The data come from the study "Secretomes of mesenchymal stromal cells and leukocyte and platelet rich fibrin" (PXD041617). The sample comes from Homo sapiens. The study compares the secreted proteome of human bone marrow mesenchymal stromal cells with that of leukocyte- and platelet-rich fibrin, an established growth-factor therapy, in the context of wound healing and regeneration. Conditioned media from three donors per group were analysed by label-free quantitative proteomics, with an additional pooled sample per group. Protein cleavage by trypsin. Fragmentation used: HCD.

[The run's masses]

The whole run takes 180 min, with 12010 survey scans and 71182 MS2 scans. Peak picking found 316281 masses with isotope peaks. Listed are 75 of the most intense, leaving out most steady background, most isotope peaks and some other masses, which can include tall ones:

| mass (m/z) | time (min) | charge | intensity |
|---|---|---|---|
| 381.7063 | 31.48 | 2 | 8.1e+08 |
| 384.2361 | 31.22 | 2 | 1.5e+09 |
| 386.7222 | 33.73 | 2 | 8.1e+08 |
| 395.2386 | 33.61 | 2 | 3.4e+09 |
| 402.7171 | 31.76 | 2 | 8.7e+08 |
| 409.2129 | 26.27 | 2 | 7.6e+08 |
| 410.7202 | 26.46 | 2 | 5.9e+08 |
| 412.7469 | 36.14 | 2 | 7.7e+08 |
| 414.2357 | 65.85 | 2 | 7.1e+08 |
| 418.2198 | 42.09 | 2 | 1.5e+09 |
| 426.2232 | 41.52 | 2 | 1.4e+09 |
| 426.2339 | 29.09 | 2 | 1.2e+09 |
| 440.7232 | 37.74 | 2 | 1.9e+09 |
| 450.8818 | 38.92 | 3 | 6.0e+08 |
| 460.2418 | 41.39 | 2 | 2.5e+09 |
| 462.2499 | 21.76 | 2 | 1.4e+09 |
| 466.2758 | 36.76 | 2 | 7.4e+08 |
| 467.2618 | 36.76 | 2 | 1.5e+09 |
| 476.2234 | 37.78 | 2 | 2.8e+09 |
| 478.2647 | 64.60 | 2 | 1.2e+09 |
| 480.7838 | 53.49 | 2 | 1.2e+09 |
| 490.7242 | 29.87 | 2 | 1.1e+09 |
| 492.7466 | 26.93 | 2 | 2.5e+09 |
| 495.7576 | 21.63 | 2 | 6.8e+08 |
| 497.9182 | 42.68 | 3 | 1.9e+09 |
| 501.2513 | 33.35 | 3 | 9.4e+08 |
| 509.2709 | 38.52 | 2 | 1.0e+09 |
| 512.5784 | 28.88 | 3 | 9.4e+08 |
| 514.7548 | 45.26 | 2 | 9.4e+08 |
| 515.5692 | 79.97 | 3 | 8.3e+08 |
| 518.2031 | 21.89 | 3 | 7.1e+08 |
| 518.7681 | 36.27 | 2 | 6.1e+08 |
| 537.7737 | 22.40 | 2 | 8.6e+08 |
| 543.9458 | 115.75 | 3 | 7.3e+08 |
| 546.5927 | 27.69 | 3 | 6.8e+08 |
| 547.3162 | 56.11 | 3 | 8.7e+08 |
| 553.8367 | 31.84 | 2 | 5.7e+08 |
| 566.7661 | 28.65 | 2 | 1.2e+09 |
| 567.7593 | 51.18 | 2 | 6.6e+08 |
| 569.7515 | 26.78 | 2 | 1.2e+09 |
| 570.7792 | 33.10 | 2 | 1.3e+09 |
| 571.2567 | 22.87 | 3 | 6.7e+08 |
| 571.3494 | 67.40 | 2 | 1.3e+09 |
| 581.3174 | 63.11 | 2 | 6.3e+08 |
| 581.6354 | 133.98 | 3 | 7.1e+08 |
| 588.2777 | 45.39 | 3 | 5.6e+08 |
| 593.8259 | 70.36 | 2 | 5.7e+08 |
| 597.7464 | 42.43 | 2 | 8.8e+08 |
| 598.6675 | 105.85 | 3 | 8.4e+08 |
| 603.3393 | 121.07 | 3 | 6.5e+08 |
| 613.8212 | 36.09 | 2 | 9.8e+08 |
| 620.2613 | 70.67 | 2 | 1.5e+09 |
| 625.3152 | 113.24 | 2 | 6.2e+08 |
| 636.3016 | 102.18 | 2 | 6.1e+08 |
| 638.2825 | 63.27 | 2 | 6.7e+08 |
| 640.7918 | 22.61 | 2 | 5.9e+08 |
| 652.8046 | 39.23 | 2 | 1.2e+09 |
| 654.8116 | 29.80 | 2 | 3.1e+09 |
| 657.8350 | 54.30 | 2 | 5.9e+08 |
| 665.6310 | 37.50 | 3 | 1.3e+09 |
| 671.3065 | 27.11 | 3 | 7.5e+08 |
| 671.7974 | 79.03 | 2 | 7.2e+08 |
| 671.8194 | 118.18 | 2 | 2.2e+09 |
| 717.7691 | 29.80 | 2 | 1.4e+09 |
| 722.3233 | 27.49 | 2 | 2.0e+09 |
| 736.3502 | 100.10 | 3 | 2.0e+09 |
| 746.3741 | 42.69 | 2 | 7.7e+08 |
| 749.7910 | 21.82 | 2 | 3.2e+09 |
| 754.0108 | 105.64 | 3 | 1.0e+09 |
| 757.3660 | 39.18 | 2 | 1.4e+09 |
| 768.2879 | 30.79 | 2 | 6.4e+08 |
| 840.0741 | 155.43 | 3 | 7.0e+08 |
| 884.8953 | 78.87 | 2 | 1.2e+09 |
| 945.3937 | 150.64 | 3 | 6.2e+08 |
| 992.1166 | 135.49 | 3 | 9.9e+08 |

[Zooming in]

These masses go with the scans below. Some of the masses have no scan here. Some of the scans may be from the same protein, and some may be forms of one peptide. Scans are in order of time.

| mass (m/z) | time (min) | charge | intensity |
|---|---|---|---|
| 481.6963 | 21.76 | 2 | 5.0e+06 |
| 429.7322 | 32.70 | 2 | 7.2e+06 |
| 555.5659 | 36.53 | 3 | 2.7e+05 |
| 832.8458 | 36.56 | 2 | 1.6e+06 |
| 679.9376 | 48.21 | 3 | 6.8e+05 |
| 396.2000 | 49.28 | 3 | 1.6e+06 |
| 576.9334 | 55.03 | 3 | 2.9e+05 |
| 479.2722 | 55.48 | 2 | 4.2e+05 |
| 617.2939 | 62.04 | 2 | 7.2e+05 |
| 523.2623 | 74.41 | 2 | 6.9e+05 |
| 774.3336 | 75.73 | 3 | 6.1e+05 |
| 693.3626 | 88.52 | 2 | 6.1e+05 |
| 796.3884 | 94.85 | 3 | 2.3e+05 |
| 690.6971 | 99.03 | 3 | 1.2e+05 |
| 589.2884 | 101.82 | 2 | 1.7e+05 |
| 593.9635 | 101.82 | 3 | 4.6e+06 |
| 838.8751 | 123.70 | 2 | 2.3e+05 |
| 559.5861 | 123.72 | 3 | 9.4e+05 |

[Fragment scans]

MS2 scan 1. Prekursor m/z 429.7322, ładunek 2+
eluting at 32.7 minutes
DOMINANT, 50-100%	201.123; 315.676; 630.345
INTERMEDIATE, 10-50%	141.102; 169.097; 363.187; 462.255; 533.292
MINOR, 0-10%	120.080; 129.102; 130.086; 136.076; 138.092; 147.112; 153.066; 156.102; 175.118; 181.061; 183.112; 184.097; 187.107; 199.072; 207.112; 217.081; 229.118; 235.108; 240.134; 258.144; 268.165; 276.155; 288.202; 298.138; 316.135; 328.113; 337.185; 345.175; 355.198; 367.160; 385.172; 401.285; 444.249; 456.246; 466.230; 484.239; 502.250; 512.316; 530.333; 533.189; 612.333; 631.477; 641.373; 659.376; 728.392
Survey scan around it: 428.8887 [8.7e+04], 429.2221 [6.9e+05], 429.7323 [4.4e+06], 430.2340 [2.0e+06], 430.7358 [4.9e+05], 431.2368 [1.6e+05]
Top hit: DLPAVSEK (prob. 0.99)
From: Pyruvate kinase PKM (PKM, P14618)
Marked peaks: 129.102 y1-H2O | 130.086 y1-NH3 | 141.102 int. PA-CO | 147.112 y1 | 169.097 int. PA | 187.107 int. VS | 199.072 int. SE-H2O | 201.123 a2 | 217.081 int. SE | 229.118 b2 | 258.144 y2-H2O | 268.165 int. PAV | 276.155 y2 | 315.676 y6++ | 345.175 y3-H2O | 355.198 int. PAVS | 363.187 y3 | 444.249 y4-H2O | 462.255 y4 | 484.239 int. PAVSE | 533.292 y5 | 612.333 y6-H2O | 630.345 y6

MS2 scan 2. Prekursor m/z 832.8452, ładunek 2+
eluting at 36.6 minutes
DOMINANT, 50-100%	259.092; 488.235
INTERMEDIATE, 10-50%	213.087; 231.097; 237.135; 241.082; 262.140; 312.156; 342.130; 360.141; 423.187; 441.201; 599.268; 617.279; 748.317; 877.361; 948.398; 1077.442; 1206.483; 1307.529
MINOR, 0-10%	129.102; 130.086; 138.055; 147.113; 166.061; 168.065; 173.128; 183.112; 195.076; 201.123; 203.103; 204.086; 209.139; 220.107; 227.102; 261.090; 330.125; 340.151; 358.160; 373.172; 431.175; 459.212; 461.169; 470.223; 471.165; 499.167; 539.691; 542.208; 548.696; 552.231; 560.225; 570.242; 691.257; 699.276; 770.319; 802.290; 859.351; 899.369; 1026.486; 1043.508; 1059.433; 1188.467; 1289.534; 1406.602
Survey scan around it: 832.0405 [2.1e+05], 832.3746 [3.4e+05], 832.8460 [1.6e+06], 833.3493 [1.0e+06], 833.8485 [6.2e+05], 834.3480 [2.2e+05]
Top hit: EEVTEEAEMEPEDK (prob. 0.99)
From: Tubulin beta-1 chain (TUBB1, Q9H4B7)
Marked peaks: 129.102 y1-H2O | 130.086 y1-NH3 | 147.113 y1 | 173.128 int. VT-CO | 183.112 int. VT-H2O | 201.123 int. VT | 227.102 int. EP | 231.097 a2 | 241.082 b2-H2O | 259.092 b2 | 261.090 int. EM | 262.140 y2 | 340.151 b3-H2O | 342.130 int. PED | 358.160 b3 | 360.141 int. TEE | 373.172 y3-H2O | 431.175 int. TEEA | 441.201 b4-H2O | 459.212 b4 | 461.169 int. EAEM | 470.223 y4-H2O | 488.235 y4 | 570.242 b5-H2O | 599.268 y5-H2O | 617.279 y5 | 748.317 y6 | 770.319 b7-H2O | 859.351 y7-H2O | 877.361 y7 | 899.369 b8-H2O | 948.398 y8 | 1059.433 y9-H2O | 1077.442 y9 | 1188.467 y10-H2O | 1206.483 y10 | 1307.529 y11 | 1406.602 y12

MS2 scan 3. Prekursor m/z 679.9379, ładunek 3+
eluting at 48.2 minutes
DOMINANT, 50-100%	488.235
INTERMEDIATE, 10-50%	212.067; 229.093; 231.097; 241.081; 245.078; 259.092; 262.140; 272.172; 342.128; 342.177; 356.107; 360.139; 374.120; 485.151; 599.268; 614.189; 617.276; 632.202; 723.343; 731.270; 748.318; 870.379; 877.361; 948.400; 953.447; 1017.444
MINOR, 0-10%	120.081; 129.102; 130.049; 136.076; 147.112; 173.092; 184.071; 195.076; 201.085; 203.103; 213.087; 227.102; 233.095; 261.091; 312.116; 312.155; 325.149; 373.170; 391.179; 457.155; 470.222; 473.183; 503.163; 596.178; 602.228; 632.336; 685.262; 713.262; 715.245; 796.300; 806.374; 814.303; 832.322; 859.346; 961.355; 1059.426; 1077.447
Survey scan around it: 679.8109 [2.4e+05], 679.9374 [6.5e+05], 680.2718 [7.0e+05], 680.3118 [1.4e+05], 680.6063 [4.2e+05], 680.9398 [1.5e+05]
Compared with scan 2, the neutral mass is about 373.12 Da heavier. The peaks in common include scan 2's y1, y2, y4, y5, y6, y7, y8 and y9. Shifted by that mass: scan 2's b3 to 731.270 (b6 here), b4 to 832.322 (b7 here).
Top hit: EEDEEVTEEAEMEPEDK (prob. 0.99)
From: Tubulin beta-1 chain (TUBB1, Q9H4B7)
Marked peaks: 129.102 y1-H2O | 147.112 y1 | 173.092 int. EA-CO | 201.085 int. EA | 227.102 int. EP | 231.097 a2 | 233.095 int. EM-CO | 241.081 b2-H2O | 245.078 int. ED | 259.092 b2 | 261.091 int. EM | 262.140 y2 | 342.128 int. PED | 356.107 b3-H2O | 360.139 int. TEE | 373.170 y3-H2O | 374.120 b3 | 391.179 y3 | 470.222 y4-H2O | 485.151 b4-H2O | 488.235 y4 | 503.163 b4 | 599.268 y5-H2O | 614.189 b5-H2O | 617.276 y5 | 632.202 b5 | 713.262 b6-H2O | 731.270 b6 | 748.318 y6 | 814.303 b7-H2O | 832.322 b7 | 859.346 y7-H2O | 877.361 y7 | 948.400 y8 | 961.355 b8 | 1059.426 y9-H2O | 1077.447 y9

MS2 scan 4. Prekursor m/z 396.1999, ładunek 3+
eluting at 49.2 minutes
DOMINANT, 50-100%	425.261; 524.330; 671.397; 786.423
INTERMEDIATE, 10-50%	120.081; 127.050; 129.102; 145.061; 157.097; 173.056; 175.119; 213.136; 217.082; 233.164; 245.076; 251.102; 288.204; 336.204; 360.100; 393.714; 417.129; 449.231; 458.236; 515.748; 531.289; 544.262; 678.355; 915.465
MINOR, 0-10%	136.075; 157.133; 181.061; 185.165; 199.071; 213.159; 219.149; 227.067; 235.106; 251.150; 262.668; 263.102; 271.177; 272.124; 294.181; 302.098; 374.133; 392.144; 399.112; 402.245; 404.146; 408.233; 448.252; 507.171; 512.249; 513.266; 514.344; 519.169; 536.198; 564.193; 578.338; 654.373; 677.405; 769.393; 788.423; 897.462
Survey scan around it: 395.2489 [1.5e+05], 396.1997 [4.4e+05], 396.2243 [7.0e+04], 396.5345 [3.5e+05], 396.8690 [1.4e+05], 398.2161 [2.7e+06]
Top hit: VGDEDFVHLR (prob. 0.99)
From: Cystatin-B (CSTB, P04080)
Marked peaks: 120.081 immonium F | 129.102 a2 | 145.061 int. GD-CO | 157.097 b2 | 173.056 int. GD | 175.119 y1 | 213.136 y3++ | 217.082 int. DE-CO | 227.067 int. DE-H2O | 235.106 int. DF-CO | 245.076 int. DE | 251.150 int. HL | 262.668 y4++ | 263.102 int. DF | 271.177 y2-NH3 | 272.124 b3 | 288.204 y2 | 302.098 int. GDE | 336.204 y5++ | 360.100 int. DED | 374.133 int. EDF-H2O | 392.144 int. EDF | 393.714 y6++ | 408.233 y3-NH3 | 425.261 y3 | 449.231 y7-H2O++ | 458.236 y7++ | 507.171 int. DEDF | 515.748 y8++ | 524.330 y4 | 544.262 y9++ | 654.373 y5-NH3 | 671.397 y5 | 769.393 y6-NH3 | 786.423 y6 | 897.462 y7-H2O | 915.465 y7

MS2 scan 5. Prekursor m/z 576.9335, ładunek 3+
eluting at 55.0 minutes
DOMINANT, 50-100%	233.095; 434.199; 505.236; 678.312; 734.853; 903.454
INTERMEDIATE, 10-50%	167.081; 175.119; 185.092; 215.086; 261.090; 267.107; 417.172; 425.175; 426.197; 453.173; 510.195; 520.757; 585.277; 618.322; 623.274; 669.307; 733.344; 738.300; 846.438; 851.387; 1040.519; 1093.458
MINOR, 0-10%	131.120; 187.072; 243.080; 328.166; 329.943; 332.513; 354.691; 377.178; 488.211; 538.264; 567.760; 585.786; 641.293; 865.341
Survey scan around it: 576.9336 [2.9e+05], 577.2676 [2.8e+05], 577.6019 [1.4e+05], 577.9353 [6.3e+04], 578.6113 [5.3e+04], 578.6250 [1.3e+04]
Top hit: EMIGEEHGIDLAGSDR (prob. 0.99)
From: Tubulin beta-1 chain (TUBB1, Q9H4B7)
Marked peaks: 175.119 y1 | 187.072 int. GE | 233.095 a2 | 243.080 b2-H2O | 261.090 b2 | 267.107 int. EH | 377.178 y3 | 417.172 y4-NH3 | 434.199 y4 | 453.173 int. GEEH | 488.211 y5-NH3 | 505.236 y5 | 520.757 y10++ | 585.277 y11++ | 618.322 y6 | 641.293 y12-NH3++ | 669.307 y13-H2O++ | 678.312 y13++ | 733.344 y7 | 734.853 y14++ | 846.438 y8 | 865.341 b8-H2O | 903.454 y9 | 1040.519 y10 | 1093.458 b10-H2O

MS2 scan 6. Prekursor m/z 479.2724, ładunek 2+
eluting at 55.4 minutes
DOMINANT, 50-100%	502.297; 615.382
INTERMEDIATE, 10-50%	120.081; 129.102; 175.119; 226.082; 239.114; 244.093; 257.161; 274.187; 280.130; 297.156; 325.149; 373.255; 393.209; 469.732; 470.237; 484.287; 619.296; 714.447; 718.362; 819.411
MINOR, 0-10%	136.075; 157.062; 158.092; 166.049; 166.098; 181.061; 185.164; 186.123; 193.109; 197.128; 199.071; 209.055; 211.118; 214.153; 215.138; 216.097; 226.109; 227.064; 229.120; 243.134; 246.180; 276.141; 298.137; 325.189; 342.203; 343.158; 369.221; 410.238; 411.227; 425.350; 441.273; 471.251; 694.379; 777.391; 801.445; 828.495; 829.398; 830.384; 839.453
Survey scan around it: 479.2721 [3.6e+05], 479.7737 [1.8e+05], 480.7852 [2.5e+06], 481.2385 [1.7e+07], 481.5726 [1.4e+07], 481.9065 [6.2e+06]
Top hit: ENVLEVVR (prob. 0.99)
From: Tubulin beta-1 chain (TUBB1, Q9H4B7)
Marked peaks: 158.092 y1-NH3 | 175.119 y1 | 215.138 int. LE-CO | 216.097 a2 | 226.082 b2-H2O | 227.064 b2-NH3 | 229.120 int. EV | 243.134 int. LE | 244.093 b2 | 257.161 y2-NH3 | 274.187 y2 | 325.149 b3-H2O | 342.203 int. VLE | 343.158 b3 | 373.255 y3 | 441.273 int. VLEV | 484.287 y4-H2O | 502.297 y4 | 615.382 y5 | 714.447 y6 | 828.495 y7

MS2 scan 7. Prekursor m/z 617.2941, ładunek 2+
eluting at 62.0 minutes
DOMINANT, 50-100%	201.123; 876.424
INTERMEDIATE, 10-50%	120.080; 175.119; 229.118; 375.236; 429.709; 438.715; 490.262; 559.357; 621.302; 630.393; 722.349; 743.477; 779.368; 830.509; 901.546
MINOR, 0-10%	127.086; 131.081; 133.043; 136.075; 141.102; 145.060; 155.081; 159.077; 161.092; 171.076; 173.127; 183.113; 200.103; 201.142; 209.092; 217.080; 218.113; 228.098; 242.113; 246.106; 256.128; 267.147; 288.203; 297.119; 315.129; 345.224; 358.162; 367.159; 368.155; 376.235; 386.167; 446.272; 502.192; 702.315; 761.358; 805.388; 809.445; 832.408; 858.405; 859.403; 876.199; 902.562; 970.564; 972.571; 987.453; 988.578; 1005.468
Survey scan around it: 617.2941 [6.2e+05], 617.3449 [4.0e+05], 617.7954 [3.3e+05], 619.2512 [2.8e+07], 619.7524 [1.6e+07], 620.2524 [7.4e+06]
Top hit: DLEPGTMDSIR (prob. 0.99)
From: Tubulin beta-1 chain (TUBB1, Q9H4B7)
Marked peaks: 127.086 int. PG-CO | 131.081 int. GT-CO | 155.081 int. PG | 159.077 int. GT | 175.119 y1 | 201.123 a2 | 229.118 b2 | 256.128 int. PGT | 288.203 y2 | 358.162 b3 | 375.236 y3 | 429.709 y8-H2O++ | 438.715 y8++ | 490.262 y4 | 502.192 int. PGTMD | 621.302 y5 | 722.349 y6 | 761.358 y7-H2O | 779.368 y7 | 858.405 y8-H2O | 859.403 y8-NH3 | 876.424 y8 | 987.453 y9-H2O | 1005.468 y9

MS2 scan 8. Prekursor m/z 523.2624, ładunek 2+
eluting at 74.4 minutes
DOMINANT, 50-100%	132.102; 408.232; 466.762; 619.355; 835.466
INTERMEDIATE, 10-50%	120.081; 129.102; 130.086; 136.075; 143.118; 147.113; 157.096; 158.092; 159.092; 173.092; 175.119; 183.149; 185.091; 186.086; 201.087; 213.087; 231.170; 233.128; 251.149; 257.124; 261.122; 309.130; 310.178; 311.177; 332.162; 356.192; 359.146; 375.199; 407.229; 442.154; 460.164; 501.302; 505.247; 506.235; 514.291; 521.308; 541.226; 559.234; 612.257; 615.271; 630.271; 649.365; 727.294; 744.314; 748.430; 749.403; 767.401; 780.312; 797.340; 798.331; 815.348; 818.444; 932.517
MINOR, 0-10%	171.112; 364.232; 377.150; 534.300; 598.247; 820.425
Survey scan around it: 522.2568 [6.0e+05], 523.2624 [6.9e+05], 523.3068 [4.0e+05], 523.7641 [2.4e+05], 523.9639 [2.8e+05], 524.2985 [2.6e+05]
Top hit: AEGSDVANAVL (prob. 0.99)
From: Pyruvate kinase PKM (PKM, P14618)
Marked peaks: 132.102 y1 | 173.092 a2 | 201.087 b2 | 231.170 y2 | 257.124 int. ANA | 356.192 int. VANA | 442.154 b5-H2O | 460.164 b5 | 541.226 b6-H2O | 559.234 b6 | 612.257 b7-H2O | 630.271 b7 | 727.294 b8-NH3 | 744.314 b8 | 797.340 b9-H2O | 798.331 b9-NH3 | 815.348 b9

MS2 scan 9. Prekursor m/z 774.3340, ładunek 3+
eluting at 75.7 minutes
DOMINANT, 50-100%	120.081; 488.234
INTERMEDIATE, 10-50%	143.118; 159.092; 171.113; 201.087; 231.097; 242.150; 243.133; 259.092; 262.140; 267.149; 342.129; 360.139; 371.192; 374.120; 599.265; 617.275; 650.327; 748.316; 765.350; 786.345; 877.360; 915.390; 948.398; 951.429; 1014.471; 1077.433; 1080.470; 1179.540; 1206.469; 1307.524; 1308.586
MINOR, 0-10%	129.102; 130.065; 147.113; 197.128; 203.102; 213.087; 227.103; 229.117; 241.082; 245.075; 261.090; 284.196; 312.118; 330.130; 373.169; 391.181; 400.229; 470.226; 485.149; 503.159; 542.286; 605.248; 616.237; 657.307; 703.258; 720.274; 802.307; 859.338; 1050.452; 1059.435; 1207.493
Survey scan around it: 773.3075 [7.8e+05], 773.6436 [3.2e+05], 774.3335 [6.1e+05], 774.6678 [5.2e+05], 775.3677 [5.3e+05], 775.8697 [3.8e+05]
Against scan 3, this peptide measures about 283.19 Da heavier. Recurring here: scan 3's y2, y3, y4, y5, y6, y7, y8 and y9. Shifted by that mass: that scan's b2 to 542.286 (b5 here), b3 to 657.307 (b6 here), b4 to 786.345 (b7 here), b5 to 915.390 (b8 here), b6 to 1014.471 (b9 here).
Top hit: AVLEEDEEVTEEAEMEPEDK (prob. 0.99)
From: Tubulin beta-1 chain (TUBB1, Q9H4B7)
Marked peaks: 129.102 y1-H2O | 143.118 a2 | 147.113 y1 | 171.113 b2 | 201.087 int. EA | 203.102 int. TE-CO | 213.087 int. TE-H2O | 227.103 int. EP | 229.117 int. EV | 231.097 int. TE | 241.082 int. EE-H2O | 243.133 int. LE | 245.075 int. ED | 259.092 int. EE | 261.090 int. EM | 262.140 y2 | 284.196 b3 | 312.118 int. EEA-H2O | 330.130 int. EEA | 342.129 int. PED | 360.139 int. TEE | 373.169 y3-H2O | 374.120 int. EED | 391.181 y3 | 470.226 y4-H2O | 488.234 y4 | 503.159 int. EEDE | 542.286 b5 | 599.265 y5-H2O | 617.275 y5 | 657.307 b6 | 748.316 y6 | 786.345 b7 | 859.338 y7-H2O | 877.360 y7 | 915.390 b8 | 948.398 y8 | 1014.471 b9 | 1059.435 y9-H2O | 1077.433 y9 | 1206.469 y10 | 1307.524 y11

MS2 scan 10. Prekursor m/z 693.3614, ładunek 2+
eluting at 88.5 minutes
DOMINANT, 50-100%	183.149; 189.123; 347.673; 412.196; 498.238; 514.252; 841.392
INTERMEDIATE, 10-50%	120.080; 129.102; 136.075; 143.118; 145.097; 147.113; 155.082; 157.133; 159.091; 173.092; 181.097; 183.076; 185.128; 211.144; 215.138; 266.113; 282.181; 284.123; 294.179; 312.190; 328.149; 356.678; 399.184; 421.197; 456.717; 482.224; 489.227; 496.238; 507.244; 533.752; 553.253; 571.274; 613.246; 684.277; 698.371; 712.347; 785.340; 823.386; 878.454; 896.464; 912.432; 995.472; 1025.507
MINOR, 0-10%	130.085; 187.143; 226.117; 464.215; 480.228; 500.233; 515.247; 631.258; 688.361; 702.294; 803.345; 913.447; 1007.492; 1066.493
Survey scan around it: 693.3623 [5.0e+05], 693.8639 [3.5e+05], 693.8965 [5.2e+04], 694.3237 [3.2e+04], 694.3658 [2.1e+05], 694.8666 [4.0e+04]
Top hit: LAPITSDPTEATAV (prob. 0.85)
From: Pyruvate kinase PKM (PKM, P14618)
Marked peaks: 157.133 a2 | 185.128 b2 | 189.123 y2 | 282.181 b3 | 698.371 b7 | 878.454 b9-H2O | 896.464 b9 | 1025.507 b10

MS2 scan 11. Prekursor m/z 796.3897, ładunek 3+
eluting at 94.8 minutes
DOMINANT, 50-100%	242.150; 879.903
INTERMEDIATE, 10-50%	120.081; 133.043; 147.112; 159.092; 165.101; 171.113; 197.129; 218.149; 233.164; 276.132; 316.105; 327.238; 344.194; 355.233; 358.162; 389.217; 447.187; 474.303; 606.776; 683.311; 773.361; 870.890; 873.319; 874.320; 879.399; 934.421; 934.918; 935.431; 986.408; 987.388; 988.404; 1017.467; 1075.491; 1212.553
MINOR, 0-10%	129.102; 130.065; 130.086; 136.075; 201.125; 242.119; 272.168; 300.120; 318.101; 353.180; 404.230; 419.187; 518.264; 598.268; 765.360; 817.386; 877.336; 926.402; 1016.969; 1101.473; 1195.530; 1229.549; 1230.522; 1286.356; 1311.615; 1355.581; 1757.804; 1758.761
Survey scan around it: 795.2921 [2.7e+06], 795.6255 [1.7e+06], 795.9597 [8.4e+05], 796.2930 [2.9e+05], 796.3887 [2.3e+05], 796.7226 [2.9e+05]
Top hit: LGALFQPDSFVHGNSGAGNNWAK (prob. 0.99)
From: Tubulin beta-1 chain (TUBB1, Q9H4B7)
Marked peaks: 120.081 immonium F | 129.102 y1-H2O | 130.086 y1-NH3 | 147.112 y1 | 159.092 immonium W | 171.113 b2 | 201.125 y2-NH3 | 218.149 y2 | 242.150 b3 | 276.132 int. FQ | 300.120 int. PDS | 327.238 a4 | 355.233 b4 | 389.217 int. LFQ | 404.230 y3 | 447.187 int. PDSF | 518.264 y4 | 598.268 y12-NH3++ | 606.776 y12++ | 683.311 int. PDSFVH | 773.361 y15++ | 817.386 y8 | 870.890 y17-NH3++ | 879.399 y17++ | 879.903 y17++ iso1 | 934.421 y18-H2O++ | 934.918 y18-NH3++ | 935.431 b19++ | 1016.969 y19++ | 1017.467 y19++ iso1 | 1075.491 y11 | 1195.530 y12-NH3 | 1212.553 y12 | 1311.615 y13 | 1757.804 y17

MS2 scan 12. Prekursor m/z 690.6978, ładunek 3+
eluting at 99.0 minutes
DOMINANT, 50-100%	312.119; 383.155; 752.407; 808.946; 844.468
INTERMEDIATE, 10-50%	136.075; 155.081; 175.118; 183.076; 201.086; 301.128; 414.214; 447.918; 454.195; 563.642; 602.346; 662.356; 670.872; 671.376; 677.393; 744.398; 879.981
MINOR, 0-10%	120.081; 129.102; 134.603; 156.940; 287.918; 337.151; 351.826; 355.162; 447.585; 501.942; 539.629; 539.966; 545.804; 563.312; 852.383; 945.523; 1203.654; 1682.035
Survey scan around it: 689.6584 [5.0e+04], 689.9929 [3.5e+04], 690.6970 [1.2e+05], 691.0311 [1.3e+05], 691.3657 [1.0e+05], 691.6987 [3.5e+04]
Top hit: (-18.01)-EAEAAIYHLQLFEELRR (prob. 0.75)
From: Pyruvate kinase PKM (PKM, P14618), if the peptide is right
Marked peaks: 120.081 immonium F | 136.075 immonium Y | 155.081 a2 | 175.118 y1 | 183.076 b2 | 201.086 int. AE | 301.128 int. YH | 312.119 b3 | 355.162 a4 | 383.155 b4 | 414.214 int. IYH | 454.195 b5 | 545.804 y8++ | 602.346 y9++ | 662.356 y10-NH3++ | 670.872 y10++ | 671.376 y10++ iso1 | 752.407 y11++ | 808.946 y12++ | 844.468 y13++ | 879.981 y14++ | 945.523 y7-NH3

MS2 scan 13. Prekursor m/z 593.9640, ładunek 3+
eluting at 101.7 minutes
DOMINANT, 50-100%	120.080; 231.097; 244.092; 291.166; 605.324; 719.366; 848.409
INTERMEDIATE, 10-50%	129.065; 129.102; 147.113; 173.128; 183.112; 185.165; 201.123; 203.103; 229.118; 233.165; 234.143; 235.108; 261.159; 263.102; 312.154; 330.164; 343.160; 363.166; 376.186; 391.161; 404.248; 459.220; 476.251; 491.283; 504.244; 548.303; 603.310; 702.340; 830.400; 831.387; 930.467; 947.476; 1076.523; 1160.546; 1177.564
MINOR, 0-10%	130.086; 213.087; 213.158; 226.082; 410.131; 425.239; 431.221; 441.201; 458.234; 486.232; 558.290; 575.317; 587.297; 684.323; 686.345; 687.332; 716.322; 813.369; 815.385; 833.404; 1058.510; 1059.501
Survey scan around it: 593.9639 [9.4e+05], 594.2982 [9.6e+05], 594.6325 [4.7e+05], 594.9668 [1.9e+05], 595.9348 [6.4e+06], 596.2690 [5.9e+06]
Top hit: GADFLVTEVENGGSLGSK (prob. 0.99)
From: Pyruvate kinase PKM (PKM, P14618)
Marked peaks: 120.080 immonium F | 129.065 b2 | 129.102 y1-H2O | 130.086 y1-NH3 | 147.113 y1 | 173.128 int. VT-CO | 183.112 int. VT-H2O | 185.165 int. LV-CO | 201.123 int. VT | 203.103 int. TE-CO | 213.087 int. TE-H2O | 213.158 int. LV | 226.082 b3-H2O | 229.118 int. EV | 231.097 int. TE | 233.165 int. FL-CO | 234.143 y2 | 235.108 int. DF-CO | 244.092 b3 | 261.159 int. FL | 263.102 int. DF | 291.166 y3 | 312.154 int. VTE-H2O | 330.164 int. VTE | 343.160 int. VEN | 363.166 a4 | 376.186 int. DFL | 391.161 b4 | 404.248 y4 | 476.251 a5 | 486.232 b5-H2O | 491.283 y5 | 504.244 b5 | 548.303 y6 | 575.317 a6 | 603.310 b6 | 605.324 y7 | 686.345 b7-H2O | 702.340 y8-NH3 | 719.366 y8 | 815.385 b8-H2O | 830.400 y9-H2O | 831.387 y9-NH3 | 833.404 b8 | 848.409 y9 | 947.476 y10 | 1058.510 y11-H2O | 1059.501 y11-NH3 | 1076.523 y11 | 1160.546 y12-NH3 | 1177.564 y12

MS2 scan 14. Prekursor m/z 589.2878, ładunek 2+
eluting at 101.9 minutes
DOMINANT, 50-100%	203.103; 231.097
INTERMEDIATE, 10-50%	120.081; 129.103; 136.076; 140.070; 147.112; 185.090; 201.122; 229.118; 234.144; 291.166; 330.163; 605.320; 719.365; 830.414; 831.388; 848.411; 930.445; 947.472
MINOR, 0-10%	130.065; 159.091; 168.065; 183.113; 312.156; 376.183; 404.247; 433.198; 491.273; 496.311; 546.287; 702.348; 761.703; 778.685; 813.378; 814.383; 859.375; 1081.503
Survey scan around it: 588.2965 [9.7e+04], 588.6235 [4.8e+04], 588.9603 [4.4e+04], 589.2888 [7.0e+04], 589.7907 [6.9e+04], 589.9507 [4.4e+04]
Relative to scan 13, this peptide measures about 602.31 Da lighter. The two peak together, so the shorter may have broken off the longer in the ion source. The peaks in common include that scan's y2, y3, y4, y5, y7, y8, y9 and y10. Moved by the same mass: that scan's b8 to 231.097 (b2 here).
Top hit: TEVENGGSLGSK (prob. 0.99)
From: Pyruvate kinase PKM (PKM, P14618)
Marked peaks: 129.103 y1-H2O | 147.112 y1 | 183.113 int. SL-H2O | 201.122 int. SL | 203.103 a2 | 229.118 int. EV | 231.097 b2 | 234.144 y2 | 291.166 y3 | 312.156 b3-H2O | 330.163 b3 | 404.247 y4 | 491.273 y5 | 605.320 y7 | 702.348 y8-NH3 | 719.365 y8 | 831.388 y9-NH3 | 848.411 y9 | 930.445 y10-NH3 | 947.472 y10

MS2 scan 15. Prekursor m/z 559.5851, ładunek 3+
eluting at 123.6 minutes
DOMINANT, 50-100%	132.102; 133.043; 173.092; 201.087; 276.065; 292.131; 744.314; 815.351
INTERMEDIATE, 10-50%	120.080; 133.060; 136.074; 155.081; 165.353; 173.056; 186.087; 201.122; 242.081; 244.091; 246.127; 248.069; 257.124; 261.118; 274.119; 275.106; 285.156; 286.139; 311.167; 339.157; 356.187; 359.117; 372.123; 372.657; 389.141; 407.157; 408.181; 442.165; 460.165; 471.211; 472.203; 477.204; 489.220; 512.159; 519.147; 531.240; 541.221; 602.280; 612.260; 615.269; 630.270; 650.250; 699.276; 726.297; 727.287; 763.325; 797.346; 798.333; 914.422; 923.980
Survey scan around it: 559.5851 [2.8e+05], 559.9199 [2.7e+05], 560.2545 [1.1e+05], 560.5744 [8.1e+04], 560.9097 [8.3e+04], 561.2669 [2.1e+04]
Against scan 8, this peptide measures about 631.22 Da heavier. Shared peaks include that scan's b2, b5, b7, b8, b9 and y1.
Top hit: AEGSDVANAVLDGADC(+57.02)I (prob. 0.99)
From: Pyruvate kinase PKM (PKM, P14618)
Marked peaks: 132.102 y1 | 133.043 immonium C(cam) | 173.056 int. DG | 173.092 a2 | 186.087 int. AN | 201.087 b2 | 244.091 int. DGA | 248.069 int. DC(+57.02)-CO | 257.124 int. ANA | 274.119 y2-H2O | 276.065 int. DC(+57.02) | 285.156 int. VAN | 286.139 int. DVA | 292.131 y2 | 359.117 int. DGAD | 407.157 y3 | 460.165 b5 | 541.221 b6-H2O | 602.280 a7 | 612.260 b7-H2O | 630.270 b7 | 650.250 y6 | 726.297 b8-H2O | 727.287 b8-NH3 | 744.314 b8 | 763.325 y7 | 797.346 b9-H2O | 798.333 b9-NH3 | 815.351 b9 | 914.422 b10

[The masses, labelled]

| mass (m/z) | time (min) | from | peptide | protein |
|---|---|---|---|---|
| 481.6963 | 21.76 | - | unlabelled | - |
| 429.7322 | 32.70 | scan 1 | DLPAVSEK | PKM |
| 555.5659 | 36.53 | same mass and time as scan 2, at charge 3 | EEVTEEAEMEPEDK | TUBB1 |
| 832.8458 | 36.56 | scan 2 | EEVTEEAEMEPEDK | TUBB1 |
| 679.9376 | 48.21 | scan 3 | EEDEEVTEEAEMEPEDK | TUBB1 |
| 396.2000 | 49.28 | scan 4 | VGDEDFVHLR | CSTB |
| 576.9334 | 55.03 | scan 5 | EMIGEEHGIDLAGSDR | TUBB1 |
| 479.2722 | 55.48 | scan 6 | ENVLEVVR | TUBB1 |
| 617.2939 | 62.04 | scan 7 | DLEPGTMDSIR | TUBB1 |
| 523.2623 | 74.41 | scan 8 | AEGSDVANAVL | PKM |
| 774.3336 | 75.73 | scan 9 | AVLEEDEEVTEEAEMEPEDK | TUBB1 |
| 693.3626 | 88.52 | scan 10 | LAPITSDPTEATAV | PKM |
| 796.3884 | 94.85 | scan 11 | LGALFQPDSFVHGNSGAGNNWAK | TUBB1 |
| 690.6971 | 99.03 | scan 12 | (-18.01)-EAEAAIYHLQLFEELRR (uncertain) | PKM, if the peptide is right |
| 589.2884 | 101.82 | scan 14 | TEVENGGSLGSK | PKM |
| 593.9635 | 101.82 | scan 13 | GADFLVTEVENGGSLGSK | PKM |
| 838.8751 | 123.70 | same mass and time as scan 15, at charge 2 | AEGSDVANAVLDGADC(+57.02)I | PKM |
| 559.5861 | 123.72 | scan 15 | AEGSDVANAVLDGADC(+57.02)I | PKM |

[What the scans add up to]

- Scans 1, 8, 10, 13, 14 and 15: 6 peptides of Pyruvate kinase PKM (PKM, P14618). These scans cover residues 189-206, 217-224, 343-359 and 401-414 of its 531 residues. Scan 12 may belong here too.
- Scans 2, 3, 5, 6, 7, 9 and 11: 7 peptides of Tubulin beta-1 chain (TUBB1, Q9H4B7). These scans cover residues 22-37, 67-77, 81-103, 114-121 and 430-449 of its 451 residues.